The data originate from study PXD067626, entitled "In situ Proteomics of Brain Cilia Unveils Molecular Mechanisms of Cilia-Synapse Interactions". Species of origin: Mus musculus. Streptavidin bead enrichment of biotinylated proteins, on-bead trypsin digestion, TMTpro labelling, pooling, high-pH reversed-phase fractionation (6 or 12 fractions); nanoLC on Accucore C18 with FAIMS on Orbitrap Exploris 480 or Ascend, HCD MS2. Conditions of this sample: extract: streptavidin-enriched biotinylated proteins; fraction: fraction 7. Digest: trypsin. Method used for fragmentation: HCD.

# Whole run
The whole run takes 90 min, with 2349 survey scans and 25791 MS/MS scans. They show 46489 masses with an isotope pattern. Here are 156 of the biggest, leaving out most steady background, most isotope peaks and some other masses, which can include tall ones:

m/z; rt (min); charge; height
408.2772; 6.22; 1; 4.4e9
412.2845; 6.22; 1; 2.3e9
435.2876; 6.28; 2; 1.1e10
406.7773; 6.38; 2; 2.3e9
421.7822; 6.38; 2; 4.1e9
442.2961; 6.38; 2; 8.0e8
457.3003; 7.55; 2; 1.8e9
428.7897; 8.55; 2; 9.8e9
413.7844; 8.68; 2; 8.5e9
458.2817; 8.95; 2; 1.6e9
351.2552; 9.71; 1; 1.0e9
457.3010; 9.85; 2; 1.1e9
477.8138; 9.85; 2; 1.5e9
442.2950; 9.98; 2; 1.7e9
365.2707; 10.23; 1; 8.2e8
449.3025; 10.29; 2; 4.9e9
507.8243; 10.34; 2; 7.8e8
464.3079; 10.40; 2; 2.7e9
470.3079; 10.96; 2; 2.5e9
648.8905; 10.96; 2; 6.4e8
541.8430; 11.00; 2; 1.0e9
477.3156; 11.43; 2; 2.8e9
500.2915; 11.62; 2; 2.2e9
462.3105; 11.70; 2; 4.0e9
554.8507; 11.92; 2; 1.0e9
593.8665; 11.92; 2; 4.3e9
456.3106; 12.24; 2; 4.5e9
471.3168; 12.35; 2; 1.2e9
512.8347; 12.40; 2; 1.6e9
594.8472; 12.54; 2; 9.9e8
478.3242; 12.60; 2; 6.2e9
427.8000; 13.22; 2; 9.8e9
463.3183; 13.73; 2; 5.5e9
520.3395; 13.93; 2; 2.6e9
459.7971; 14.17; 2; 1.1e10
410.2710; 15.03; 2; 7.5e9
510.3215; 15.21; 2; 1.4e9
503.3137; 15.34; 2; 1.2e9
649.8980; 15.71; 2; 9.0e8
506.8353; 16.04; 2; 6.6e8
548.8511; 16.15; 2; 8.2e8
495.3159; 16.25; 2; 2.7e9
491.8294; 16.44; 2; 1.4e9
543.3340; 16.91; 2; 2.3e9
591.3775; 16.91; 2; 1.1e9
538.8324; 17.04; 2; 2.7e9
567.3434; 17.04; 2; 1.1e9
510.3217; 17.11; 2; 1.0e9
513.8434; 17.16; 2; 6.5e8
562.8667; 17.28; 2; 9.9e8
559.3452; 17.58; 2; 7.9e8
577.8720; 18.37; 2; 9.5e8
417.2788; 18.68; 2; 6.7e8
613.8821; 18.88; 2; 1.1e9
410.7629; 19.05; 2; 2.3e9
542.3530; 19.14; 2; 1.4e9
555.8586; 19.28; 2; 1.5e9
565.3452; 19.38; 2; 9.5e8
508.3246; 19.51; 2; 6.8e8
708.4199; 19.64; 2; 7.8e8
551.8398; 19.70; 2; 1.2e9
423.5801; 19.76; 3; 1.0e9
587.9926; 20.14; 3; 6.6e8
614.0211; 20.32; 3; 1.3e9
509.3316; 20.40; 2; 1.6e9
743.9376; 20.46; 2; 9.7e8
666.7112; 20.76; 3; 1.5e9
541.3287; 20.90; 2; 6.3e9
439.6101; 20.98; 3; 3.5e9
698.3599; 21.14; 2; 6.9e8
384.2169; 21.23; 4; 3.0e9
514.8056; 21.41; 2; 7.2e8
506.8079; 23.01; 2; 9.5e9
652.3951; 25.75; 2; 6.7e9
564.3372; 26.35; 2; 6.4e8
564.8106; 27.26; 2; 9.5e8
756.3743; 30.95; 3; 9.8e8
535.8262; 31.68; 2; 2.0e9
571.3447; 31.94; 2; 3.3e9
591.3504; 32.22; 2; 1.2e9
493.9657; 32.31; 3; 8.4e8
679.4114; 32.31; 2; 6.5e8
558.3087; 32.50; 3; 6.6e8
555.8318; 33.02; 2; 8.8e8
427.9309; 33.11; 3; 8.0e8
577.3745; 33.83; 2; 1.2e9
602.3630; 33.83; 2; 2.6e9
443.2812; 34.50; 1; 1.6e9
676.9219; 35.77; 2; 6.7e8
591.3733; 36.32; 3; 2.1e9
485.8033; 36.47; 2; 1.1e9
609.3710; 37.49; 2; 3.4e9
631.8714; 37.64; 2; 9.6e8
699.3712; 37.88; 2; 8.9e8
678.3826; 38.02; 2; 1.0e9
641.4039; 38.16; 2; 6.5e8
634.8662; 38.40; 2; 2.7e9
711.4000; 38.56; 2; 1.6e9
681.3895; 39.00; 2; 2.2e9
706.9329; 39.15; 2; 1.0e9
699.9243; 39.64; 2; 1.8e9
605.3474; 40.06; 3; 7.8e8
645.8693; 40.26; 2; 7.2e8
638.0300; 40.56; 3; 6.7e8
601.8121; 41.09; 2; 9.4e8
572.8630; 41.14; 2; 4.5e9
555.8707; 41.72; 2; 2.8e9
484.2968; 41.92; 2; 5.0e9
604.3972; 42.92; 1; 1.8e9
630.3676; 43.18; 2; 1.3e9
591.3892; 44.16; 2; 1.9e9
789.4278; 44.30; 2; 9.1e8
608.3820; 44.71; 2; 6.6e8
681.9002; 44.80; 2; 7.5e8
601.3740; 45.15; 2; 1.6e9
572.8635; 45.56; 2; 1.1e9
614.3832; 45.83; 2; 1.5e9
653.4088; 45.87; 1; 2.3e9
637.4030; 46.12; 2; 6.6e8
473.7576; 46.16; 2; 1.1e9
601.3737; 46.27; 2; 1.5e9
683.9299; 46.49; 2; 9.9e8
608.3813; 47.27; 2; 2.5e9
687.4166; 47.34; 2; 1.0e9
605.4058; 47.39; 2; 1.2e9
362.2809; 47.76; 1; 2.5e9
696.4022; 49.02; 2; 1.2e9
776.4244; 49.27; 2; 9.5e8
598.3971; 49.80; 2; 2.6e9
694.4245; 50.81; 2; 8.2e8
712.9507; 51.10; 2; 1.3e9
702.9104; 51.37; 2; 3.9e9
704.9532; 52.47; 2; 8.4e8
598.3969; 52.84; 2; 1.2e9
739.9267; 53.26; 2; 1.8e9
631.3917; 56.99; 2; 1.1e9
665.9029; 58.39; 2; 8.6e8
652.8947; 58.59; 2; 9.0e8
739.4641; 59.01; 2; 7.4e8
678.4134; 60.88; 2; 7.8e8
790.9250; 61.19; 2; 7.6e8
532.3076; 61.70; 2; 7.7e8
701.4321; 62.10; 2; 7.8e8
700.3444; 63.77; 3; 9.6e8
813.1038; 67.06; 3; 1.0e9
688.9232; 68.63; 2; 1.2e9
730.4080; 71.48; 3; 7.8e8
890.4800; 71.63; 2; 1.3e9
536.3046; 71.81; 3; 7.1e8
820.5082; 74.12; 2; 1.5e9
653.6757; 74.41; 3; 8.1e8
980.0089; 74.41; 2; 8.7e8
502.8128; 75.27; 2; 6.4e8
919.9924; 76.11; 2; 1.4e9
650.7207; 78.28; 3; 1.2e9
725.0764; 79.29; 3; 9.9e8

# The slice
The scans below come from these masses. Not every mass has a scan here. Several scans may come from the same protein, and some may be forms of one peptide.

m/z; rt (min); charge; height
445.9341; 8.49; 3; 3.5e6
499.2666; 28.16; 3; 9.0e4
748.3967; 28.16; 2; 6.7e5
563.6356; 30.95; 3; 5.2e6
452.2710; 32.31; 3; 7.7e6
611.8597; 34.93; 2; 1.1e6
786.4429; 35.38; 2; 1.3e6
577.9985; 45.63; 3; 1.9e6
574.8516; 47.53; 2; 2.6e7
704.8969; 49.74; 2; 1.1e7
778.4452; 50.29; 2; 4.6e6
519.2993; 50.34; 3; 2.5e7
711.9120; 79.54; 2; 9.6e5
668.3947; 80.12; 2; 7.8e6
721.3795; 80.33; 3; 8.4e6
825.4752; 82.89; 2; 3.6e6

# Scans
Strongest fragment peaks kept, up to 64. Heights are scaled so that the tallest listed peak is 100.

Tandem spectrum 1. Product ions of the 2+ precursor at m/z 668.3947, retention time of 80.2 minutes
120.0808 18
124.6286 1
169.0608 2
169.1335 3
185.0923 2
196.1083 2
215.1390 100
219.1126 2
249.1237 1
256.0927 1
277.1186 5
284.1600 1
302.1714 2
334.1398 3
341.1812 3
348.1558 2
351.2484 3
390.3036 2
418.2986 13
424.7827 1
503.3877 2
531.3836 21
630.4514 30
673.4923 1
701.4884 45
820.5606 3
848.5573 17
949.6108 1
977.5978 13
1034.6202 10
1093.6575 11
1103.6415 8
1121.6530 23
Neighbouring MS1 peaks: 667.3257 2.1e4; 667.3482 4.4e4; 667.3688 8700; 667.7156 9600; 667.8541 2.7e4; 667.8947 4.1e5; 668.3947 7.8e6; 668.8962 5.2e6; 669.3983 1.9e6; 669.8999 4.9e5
Fragment annotation:
y2+: 215.14
y3+: 302.17
b1+: 418.30
b2+: 531.38
b3+: 630.45
b4+: 701.49
b5+: 848.56
b6+: 977.60
b7+: 1034.62
b8+: 1121.65
y3-H2O+: 284.16
y4-H2O+: 341.18
b8-H2O+: 1103.64
a1+: 390.30
a2+: 503.39
a4+: 673.49
a5+: 820.56
a6+: 949.61
a8+: 1093.66
internal SP: 185.09
internal AF: 219.11
internal FE-CO: 249.12
internal FE: 277.12
internal FEG: 334.14
internal AFE: 348.16
F immonium: 120.08
Candidate: (+304.21)-LIVAFEGSPV
Certainty: high
Competing matches: none found

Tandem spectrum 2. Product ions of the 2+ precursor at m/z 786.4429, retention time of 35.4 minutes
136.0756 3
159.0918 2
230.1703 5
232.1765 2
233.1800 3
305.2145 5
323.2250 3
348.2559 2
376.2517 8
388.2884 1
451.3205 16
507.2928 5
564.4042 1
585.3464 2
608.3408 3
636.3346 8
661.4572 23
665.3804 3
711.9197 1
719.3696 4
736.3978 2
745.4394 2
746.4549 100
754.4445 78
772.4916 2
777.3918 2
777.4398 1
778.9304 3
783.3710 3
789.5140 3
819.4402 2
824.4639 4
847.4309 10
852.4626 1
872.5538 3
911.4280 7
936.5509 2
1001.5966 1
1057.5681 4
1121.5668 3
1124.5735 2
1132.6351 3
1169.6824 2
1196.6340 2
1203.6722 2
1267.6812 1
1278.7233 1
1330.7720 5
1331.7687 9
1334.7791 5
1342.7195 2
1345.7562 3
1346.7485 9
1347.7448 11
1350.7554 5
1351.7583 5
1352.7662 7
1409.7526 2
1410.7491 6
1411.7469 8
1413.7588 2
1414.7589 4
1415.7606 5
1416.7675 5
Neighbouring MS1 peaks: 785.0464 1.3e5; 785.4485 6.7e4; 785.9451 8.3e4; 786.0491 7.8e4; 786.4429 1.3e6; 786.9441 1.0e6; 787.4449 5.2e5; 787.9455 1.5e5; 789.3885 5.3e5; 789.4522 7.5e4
Fragment annotation:
y1+: 451.32
y2+: 564.40
y3+: 661.46
y4+: 789.51
y5+: 936.55
y7+: 1196.63
b1+: 376.25
b2+: 507.29
b3+: 636.33
b4+: 783.37
b5+: 911.43
b7+: 1121.57
y4-NH3+: 772.49
y5-CH4SO+: 872.55
y6-CH4SO+: 1001.60
y7-CH4SO+: 1132.64
b4-CH4SO+: 719.37
b5-CH4SO+: 847.43
b7-CH4SO+: 1057.57
a1+: 348.26
a3+: 608.34
precursor-CH4SO++: 754.44
precursor-H2O++: 777.44
tag ion: 305.21
Candidate: (+304.21)-AMEM(+15.99)QPLK(+304.21)
Certainty: high
Competing matches: none found

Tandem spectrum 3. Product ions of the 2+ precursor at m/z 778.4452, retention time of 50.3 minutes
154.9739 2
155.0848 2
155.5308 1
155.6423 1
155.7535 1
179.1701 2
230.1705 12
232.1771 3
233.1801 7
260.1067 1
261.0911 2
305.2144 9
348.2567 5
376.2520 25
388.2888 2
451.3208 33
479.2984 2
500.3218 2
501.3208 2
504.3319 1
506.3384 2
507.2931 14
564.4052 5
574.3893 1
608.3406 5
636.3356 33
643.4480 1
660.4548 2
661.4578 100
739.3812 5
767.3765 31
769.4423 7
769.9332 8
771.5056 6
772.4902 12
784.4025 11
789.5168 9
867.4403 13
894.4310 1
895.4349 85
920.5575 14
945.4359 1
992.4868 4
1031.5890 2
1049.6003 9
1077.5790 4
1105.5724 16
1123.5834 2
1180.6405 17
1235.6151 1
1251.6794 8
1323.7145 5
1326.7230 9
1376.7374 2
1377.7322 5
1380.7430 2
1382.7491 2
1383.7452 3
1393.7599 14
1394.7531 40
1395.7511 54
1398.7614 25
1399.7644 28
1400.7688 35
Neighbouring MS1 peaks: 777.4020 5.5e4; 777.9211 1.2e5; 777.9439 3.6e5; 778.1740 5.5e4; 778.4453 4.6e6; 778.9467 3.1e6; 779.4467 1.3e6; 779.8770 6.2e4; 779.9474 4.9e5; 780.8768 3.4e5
Relative to scan 2, this peptide measures about 16.00 Da lighter. Recurring here: scan 2's b1+, b2+, b3+, y1+, y2+, y3+ and y4+. Shifted by that mass: scan 2's b4+ to 767.38, b5+ to 895.43, b7+ to 1105.57, y5+ to 920.56, y7+ to 1180.64.
Fragment annotation:
y1+: 451.32
y2+: 564.41
y3+: 661.46
y4+: 789.52
y5+: 920.56
y6+: 1049.60
y7+: 1180.64
b1+: 376.25
b2+: 507.29
b3+: 636.34
b4+: 767.38
b5+: 895.43
b6+: 992.49
b7+: 1105.57
y3-H2O+: 643.45
y4-H2O+: 771.51
y4-NH3+: 772.49
y6-H2O+: 1031.59
a1+: 348.26
a2+: 479.30
a3+: 608.34
a4+: 739.38
a5+: 867.44
a7+: 1077.58
precursor-H2O++: 769.44
precursor-NH3++: 769.93
internal MQ: 260.11
internal ME: 261.09
tag ion: 305.21
Candidate: (+304.21)-AMEMQPLK(+304.21)
Certainty: high
Competing matches: none found

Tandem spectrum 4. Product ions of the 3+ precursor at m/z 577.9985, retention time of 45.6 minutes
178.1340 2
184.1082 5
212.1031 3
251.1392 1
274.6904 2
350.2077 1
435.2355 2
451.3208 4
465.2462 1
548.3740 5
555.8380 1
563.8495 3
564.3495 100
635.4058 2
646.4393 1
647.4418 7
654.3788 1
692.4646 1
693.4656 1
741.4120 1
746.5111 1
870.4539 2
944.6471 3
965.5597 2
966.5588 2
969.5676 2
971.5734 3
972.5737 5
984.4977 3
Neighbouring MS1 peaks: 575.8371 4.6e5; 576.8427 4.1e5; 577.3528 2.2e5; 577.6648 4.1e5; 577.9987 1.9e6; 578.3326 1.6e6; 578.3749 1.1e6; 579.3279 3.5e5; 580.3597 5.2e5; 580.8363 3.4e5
Fragment annotation:
y1+: 451.32
y2+: 548.37
y2++: 274.69
y3+: 635.41
b3+: 654.38
b4+: 741.41
b5+: 870.45
b6+: 984.50
Candidate: (+304.21)-TTFSENLSPK(+304.21)
Certainty: fairly high
Competing matches: none found

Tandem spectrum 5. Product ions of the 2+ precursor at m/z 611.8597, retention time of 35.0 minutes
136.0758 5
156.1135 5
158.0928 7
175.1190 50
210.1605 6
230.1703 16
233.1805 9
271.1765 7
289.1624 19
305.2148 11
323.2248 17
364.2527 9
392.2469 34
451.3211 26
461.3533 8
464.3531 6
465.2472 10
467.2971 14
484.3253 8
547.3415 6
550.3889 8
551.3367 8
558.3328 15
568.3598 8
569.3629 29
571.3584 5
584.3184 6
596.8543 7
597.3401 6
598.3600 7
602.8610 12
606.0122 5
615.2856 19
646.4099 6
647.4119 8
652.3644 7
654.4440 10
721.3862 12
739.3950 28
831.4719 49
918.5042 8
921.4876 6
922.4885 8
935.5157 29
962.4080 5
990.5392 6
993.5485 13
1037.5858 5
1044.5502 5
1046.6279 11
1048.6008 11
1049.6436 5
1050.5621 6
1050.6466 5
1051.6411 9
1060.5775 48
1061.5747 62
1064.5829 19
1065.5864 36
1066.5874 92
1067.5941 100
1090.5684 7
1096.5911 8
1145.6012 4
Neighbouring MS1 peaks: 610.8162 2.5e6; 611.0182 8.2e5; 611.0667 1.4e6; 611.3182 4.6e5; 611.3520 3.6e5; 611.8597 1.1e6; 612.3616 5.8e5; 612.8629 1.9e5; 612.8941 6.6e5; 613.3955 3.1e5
Fragment annotation:
y1+: 175.12
y4+: 484.33
y5+: 571.36
y7+: 831.47
b1+: 392.25
b3+: 652.36
b4+: 739.40
b6+: 935.52
b7+: 1048.60
y1-NH3+: 158.09
y2-NH3+: 271.18
y4-NH3+: 467.30
b4-H2O+: 721.39
a1+: 364.25
Y immonium: 136.08
tag ion: 305.21
Candidate: (+304.21)-SPYSPVLR
Certainty: fairly high
Competing matches: none found

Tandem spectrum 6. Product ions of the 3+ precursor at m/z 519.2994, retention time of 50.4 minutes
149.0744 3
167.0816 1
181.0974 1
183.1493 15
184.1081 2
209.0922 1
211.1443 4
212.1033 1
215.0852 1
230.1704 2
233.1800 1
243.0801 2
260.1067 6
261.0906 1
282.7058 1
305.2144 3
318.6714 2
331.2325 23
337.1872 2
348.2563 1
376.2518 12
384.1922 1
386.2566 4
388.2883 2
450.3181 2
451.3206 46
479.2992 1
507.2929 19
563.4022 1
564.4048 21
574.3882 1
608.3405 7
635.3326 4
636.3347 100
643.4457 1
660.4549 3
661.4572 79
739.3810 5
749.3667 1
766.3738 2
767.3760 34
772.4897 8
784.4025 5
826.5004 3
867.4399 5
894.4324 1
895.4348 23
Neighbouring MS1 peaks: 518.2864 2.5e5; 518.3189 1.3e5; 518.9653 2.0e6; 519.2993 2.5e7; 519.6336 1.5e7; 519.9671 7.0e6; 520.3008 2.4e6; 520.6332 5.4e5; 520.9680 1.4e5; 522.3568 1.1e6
The same neutral mass as scan 3, at another charge and at about the same time. Recurring here: that scan's b1+, b2+, b3+, b4+, b5+, y1+, y2+ and y3+.
Fragment annotation:
y1+: 451.32
y2+: 564.40
y2++: 282.71
y3+: 661.46
y3++: 331.23
b1+: 376.25
b2+: 507.29
b3+: 636.33
b4+: 767.38
b5+: 895.43
y3-H2O+: 643.45
y4-NH3+: 772.49
b4-H2O+: 749.37
a1+: 348.26
a2+: 479.30
a3+: 608.34
a4+: 739.38
a5+: 867.44
internal PL-CO: 183.15
internal PL: 211.14
internal ME-H2O: 243.08
internal MQ: 260.11
internal ME: 261.09
tag ion: 305.21
Candidate: (+304.21)-AMEMQPLK(+304.21)
Certainty: high
Competing matches: none found

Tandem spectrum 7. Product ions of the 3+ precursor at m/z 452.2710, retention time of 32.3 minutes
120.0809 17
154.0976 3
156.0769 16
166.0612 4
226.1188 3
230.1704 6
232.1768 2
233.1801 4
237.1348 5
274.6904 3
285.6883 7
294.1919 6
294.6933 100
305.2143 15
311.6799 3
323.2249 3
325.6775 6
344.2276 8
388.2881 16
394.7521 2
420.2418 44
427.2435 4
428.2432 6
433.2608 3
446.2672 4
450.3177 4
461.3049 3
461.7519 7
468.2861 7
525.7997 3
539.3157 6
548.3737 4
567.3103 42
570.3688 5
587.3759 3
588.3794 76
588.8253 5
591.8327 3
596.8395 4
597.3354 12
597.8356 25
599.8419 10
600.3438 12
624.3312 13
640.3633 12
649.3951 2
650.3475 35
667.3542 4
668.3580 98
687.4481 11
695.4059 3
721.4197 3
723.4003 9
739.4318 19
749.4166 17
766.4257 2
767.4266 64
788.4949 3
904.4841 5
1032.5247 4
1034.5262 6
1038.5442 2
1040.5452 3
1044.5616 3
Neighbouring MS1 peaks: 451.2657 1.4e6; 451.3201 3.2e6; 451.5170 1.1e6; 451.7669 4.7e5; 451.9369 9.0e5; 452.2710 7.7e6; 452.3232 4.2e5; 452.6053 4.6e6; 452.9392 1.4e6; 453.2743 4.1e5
Fragment annotation: none
Candidate: not identified

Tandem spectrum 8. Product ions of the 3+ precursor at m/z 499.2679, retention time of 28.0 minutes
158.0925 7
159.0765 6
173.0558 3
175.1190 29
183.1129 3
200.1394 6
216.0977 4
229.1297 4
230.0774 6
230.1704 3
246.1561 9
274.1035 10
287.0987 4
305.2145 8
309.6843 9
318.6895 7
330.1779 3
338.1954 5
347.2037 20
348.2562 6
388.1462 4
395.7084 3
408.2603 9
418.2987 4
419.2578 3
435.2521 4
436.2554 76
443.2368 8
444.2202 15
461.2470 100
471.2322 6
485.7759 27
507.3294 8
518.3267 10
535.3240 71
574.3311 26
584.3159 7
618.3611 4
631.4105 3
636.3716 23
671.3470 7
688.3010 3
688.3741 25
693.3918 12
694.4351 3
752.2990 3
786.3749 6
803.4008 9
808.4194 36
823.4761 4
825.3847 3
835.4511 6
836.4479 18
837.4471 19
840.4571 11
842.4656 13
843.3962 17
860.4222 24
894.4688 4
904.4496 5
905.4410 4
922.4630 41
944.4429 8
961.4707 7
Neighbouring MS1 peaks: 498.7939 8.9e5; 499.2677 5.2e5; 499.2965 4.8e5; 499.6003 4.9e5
Fragment annotation:
y1+: 175.12
y2+: 246.16
y3+: 347.20
y4+: 461.25
y5+: 574.33
y6+: 688.37
y7+: 803.40
y8+: 860.42
y9+: 961.47
b1+: 436.26
b2+: 535.32
b3+: 636.37
b4+: 693.39
b5+: 808.42
b6+: 922.46
y1-NH3+: 158.09
y2-NH3+: 229.13
y3-NH3+: 330.18
y4-H2O+: 443.24
y4-NH3+: 444.22
y6-NH3+: 671.35
y7-NH3+: 786.37
y8-NH3+: 843.40
y9-NH3+: 944.44
b3-H2O+: 618.36
b6-H2O+: 904.45
b6-NH3+: 905.44
a1+: 408.26
a2+: 507.33
a6+: 894.47
internal TG: 159.08
internal GD: 173.06
internal NT: 216.10
internal DN: 230.08
internal TGD: 274.10
internal GDN: 287.10
internal TGDN: 388.15
tag ion: 305.21
Candidate: (+304.21)-MVTGDNINTAR
Certainty: high
Competing matches: none found

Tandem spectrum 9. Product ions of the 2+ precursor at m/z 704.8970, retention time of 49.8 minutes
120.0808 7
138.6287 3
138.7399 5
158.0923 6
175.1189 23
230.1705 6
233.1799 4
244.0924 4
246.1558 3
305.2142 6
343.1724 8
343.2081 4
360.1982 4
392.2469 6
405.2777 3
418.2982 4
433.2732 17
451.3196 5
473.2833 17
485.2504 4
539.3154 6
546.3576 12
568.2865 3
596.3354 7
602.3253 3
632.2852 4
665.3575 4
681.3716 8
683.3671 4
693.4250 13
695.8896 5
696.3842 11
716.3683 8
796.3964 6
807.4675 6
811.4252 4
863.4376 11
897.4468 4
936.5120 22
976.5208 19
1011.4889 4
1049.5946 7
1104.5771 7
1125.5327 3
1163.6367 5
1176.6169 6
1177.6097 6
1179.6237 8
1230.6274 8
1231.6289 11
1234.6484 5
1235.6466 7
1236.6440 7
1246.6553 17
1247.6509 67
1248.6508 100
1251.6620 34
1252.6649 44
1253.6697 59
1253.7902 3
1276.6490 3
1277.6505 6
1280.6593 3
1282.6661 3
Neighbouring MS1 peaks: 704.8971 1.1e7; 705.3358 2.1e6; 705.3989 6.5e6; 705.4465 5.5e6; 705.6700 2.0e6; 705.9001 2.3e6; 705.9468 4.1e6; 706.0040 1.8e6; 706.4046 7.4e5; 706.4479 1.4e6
Fragment annotation:
y1+: 175.12
y2+: 246.16
y3+: 360.20
y4+: 473.28
y5+: 602.33
y6+: 716.37
y7+: 863.44
y8+: 976.52
b1+: 433.27
b2+: 546.36
b3+: 693.43
b4+: 807.47
b5+: 936.51
b6+: 1049.59
b7+: 1163.64
y1-NH3+: 158.09
y3-NH3+: 343.17
a1+: 405.28
precursor-H2O++: 695.89
precursor-NH3++: 696.38
F immonium: 120.08
tag ion: 305.21
Candidate: (+304.21)-QLFNEINAR
Certainty: high
Competing matches: none found

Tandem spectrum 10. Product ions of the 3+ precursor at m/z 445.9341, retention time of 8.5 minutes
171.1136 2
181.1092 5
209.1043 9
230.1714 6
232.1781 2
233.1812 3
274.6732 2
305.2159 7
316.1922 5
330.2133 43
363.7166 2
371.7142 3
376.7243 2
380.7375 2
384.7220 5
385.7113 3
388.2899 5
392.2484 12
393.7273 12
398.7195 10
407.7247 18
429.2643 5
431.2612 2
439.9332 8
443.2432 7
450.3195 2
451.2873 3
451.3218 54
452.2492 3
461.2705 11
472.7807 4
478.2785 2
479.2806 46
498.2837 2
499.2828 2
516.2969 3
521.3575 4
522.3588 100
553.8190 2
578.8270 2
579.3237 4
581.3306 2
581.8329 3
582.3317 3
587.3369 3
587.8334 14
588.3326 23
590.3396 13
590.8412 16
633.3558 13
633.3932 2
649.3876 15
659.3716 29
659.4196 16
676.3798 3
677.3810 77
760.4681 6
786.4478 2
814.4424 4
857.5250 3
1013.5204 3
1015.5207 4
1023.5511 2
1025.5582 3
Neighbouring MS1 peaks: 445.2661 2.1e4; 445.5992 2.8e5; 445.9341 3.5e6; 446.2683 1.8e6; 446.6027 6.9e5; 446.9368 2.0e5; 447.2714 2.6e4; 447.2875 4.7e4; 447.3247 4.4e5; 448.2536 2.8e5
Fragment annotation:
y1+: 451.32
y2+: 522.36
y3+: 659.42
y3++: 330.21
y4+: 760.47
y4++: 380.74
y5+: 857.53
y5++: 429.26
y6++: 472.78
b1+: 392.25
b2+: 479.28
b4+: 677.38
b5+: 814.44
b5++: 407.72
b6++: 443.24
b2-H2O+: 461.27
b4-H2O+: 659.37
b5-H2O++: 398.72
a2+: 451.29
a4+: 649.39
a5+: 786.45
precursor-H2O+++: 439.93
internal HA-CO: 181.11
internal HA: 209.10
tag ion: 305.22
Candidate: (+304.21)-SSPTHAK(+304.21)
Certainty: high
Competing matches: none found

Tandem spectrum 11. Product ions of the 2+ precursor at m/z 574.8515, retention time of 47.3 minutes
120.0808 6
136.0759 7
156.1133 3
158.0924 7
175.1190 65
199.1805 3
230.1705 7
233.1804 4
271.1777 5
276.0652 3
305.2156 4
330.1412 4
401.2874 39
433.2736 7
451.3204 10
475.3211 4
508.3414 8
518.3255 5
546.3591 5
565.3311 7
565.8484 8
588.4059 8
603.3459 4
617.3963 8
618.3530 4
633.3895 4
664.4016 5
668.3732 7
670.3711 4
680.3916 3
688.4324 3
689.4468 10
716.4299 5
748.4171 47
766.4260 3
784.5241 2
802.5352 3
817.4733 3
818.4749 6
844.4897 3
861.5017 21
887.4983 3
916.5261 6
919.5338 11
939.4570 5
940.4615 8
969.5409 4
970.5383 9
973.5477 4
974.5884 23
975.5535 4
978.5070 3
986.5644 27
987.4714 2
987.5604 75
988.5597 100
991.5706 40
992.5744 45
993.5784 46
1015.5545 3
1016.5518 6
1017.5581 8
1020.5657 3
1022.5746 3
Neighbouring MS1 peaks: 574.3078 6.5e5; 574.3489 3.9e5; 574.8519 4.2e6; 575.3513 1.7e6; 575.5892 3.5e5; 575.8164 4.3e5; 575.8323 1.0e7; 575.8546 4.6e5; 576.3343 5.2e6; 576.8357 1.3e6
Fragment annotation:
y1+: 175.12
y3+: 401.29
y5+: 603.35
y6+: 716.43
b1+: 433.27
b2+: 546.36
b3+: 633.39
b4+: 748.42
b5+: 861.50
b6+: 974.59
y1-NH3+: 158.09
y2-NH3+: 271.18
precursor-H2O++: 565.85
tag ion: 305.22
Candidate: (+304.21)-QISDLIR
Certainty: high
Competing matches: none found

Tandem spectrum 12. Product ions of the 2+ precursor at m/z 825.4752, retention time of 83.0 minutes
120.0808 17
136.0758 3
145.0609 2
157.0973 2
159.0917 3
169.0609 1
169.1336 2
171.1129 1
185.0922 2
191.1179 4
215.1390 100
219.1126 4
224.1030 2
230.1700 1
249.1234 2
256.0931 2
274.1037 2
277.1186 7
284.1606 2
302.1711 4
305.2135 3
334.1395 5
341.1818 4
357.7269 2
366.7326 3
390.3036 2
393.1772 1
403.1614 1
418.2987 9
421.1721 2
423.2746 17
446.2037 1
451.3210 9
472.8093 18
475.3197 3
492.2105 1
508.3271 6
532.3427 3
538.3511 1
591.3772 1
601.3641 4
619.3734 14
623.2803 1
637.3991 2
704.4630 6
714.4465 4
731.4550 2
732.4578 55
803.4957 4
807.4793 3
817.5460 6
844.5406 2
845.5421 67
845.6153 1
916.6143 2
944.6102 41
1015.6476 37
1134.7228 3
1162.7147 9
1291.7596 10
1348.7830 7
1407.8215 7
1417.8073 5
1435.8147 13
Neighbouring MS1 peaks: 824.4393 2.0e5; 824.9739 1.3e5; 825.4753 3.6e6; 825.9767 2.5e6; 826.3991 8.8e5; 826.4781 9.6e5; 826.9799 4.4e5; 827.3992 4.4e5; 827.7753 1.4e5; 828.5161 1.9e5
Relative to scan 1, the neutral mass is about 314.16 Da heavier. The peaks in common include scan 1's b1+, y2+ and y3+. Moved by the same mass: scan 1's b2+ to 845.54 (b6+ here), b3+ to 944.61 (b7+ here), b4+ to 1015.65 (b8+ here), b5+ to 1162.71 (b9+ here), b6+ to 1291.76 (b10+ here).
Fragment annotation:
y2+: 215.14
y3+: 302.17
b1+: 418.30
b2+: 475.32
b3+: 532.34
b4+: 619.37
b5+: 732.46
b6+: 845.54
b7+: 944.61
b8+: 1015.65
b9+: 1162.71
b10+: 1291.76
b11+: 1348.78
b12+: 1435.81
y3-H2O+: 284.16
y4-H2O+: 341.18
b4-H2O+: 601.36
b5-H2O+: 714.45
b12-H2O+: 1417.81
a1+: 390.30
a4+: 591.38
a5+: 704.46
a6+: 817.55
a7+: 916.61
a9+: 1134.72
a12+: 1407.82
internal GS: 145.06
internal SP-CO: 157.10
internal VA: 171.11
internal SP: 185.09
internal AF-CO: 191.12
internal AF: 219.11
internal FE-CO: 249.12
internal EGS-H2O: 256.09
internal EGS: 274.10
internal FE: 277.12
internal FEG: 334.14
internal FEGS: 421.17
F immonium: 120.08
tag ion: 305.21
Candidate: (+304.21)-LGGSLIVAFEGSPV
Certainty: high
Competing matches: none found

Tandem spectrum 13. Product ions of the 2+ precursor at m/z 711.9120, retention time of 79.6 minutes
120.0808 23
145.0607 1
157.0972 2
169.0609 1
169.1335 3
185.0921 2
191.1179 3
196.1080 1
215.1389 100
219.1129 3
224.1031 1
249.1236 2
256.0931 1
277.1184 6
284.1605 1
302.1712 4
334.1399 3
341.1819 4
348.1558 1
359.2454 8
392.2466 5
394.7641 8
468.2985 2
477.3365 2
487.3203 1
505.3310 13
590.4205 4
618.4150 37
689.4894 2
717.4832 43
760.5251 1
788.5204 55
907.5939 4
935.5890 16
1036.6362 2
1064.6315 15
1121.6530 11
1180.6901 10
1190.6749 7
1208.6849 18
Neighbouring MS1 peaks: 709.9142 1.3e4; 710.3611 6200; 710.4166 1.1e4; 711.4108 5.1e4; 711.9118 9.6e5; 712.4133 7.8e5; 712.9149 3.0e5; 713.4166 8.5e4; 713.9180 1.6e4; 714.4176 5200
Relative to scan 1, this peptide measures about 87.03 Da heavier. The peaks in common include scan 1's y2+ and y3+. Shifted by that mass: scan 1's b1+ to 505.33 (b2+ here), b2+ to 618.42 (b3+ here), b3+ to 717.48 (b4+ here), b4+ to 788.52 (b5+ here), b5+ to 935.59 (b6+ here).
Fragment annotation:
y2+: 215.14
y3+: 302.17
b1+: 392.25
b2+: 505.33
b3+: 618.42
b4+: 717.48
b5+: 788.52
b6+: 935.59
b7+: 1064.63
b8+: 1121.65
b9+: 1208.68
y3-H2O+: 284.16
y4-H2O+: 341.18
b2-H2O+: 487.32
b9-H2O+: 1190.67
a2+: 477.34
a3+: 590.42
a4+: 689.49
a5+: 760.53
a6+: 907.59
a7+: 1036.64
a9+: 1180.69
internal GS: 145.06
internal SP-CO: 157.10
internal SP: 185.09
internal AF-CO: 191.12
internal AF: 219.11
internal FE-CO: 249.12
internal FE: 277.12
internal FEG: 334.14
internal AFE: 348.16
F immonium: 120.08
Candidate: (+304.21)-SLIVAFEGSPV
Certainty: high
Competing matches: none found

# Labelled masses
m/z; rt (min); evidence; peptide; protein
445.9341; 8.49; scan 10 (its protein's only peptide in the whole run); (+304.21)-SSPTHAK(+304.21); Cldn11 (rests on one peptide)
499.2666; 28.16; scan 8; (+304.21)-MVTGDNINTAR; Atp2b2 (or a close relative)
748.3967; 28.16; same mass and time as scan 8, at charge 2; (+304.21)-MVTGDNINTAR; Atp2b2 (or a close relative)
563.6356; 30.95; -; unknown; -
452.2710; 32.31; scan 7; unknown; -
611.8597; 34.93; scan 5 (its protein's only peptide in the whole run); (+304.21)-SPYSPVLR; Cdk13 (rests on one peptide)
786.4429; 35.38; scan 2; (+304.21)-AMEM(+15.99)QPLK(+304.21); Atp2b2 (or a close relative)
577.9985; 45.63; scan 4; (+304.21)-TTFSENLSPK(+304.21); Bltp1
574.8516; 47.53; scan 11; (+304.21)-QISDLIR; Bltp1
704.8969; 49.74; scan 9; (+304.21)-QLFNEINAR; Atp2b2 (or a close relative)
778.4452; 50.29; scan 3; (+304.21)-AMEMQPLK(+304.21); Atp2b2 (or a close relative)
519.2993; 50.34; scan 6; (+304.21)-AMEMQPLK(+304.21); Atp2b2 (or a close relative)
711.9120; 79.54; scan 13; (+304.21)-SLIVAFEGSPV; Dstn
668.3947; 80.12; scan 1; (+304.21)-LIVAFEGSPV; Dstn
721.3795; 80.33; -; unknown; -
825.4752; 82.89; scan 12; (+304.21)-LGGSLIVAFEGSPV; Dstn

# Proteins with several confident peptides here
- Scans 1, 12 and 13: 3 peptides of Destrin (Dstn, Q9R0P5). These scans cover residues 152-165 of its 165 residues.
- Scans 2, 3, 6, 8 and 9: 3 peptides of Plasma membrane calcium-transporting ATPase 2 (Atp2b2, Q9R0K7). These scans cover residues 311-318, 684-694 and 961-969 of its 1198 residues. Each could also come from a close relative.
- Scans 4 and 11: 2 peptides of Bridge-like lipid transfer protein family member 1 (Bltp1, A2AAE1). These scans cover residues 1674-1683 and 2922-2928 of its 5005 residues.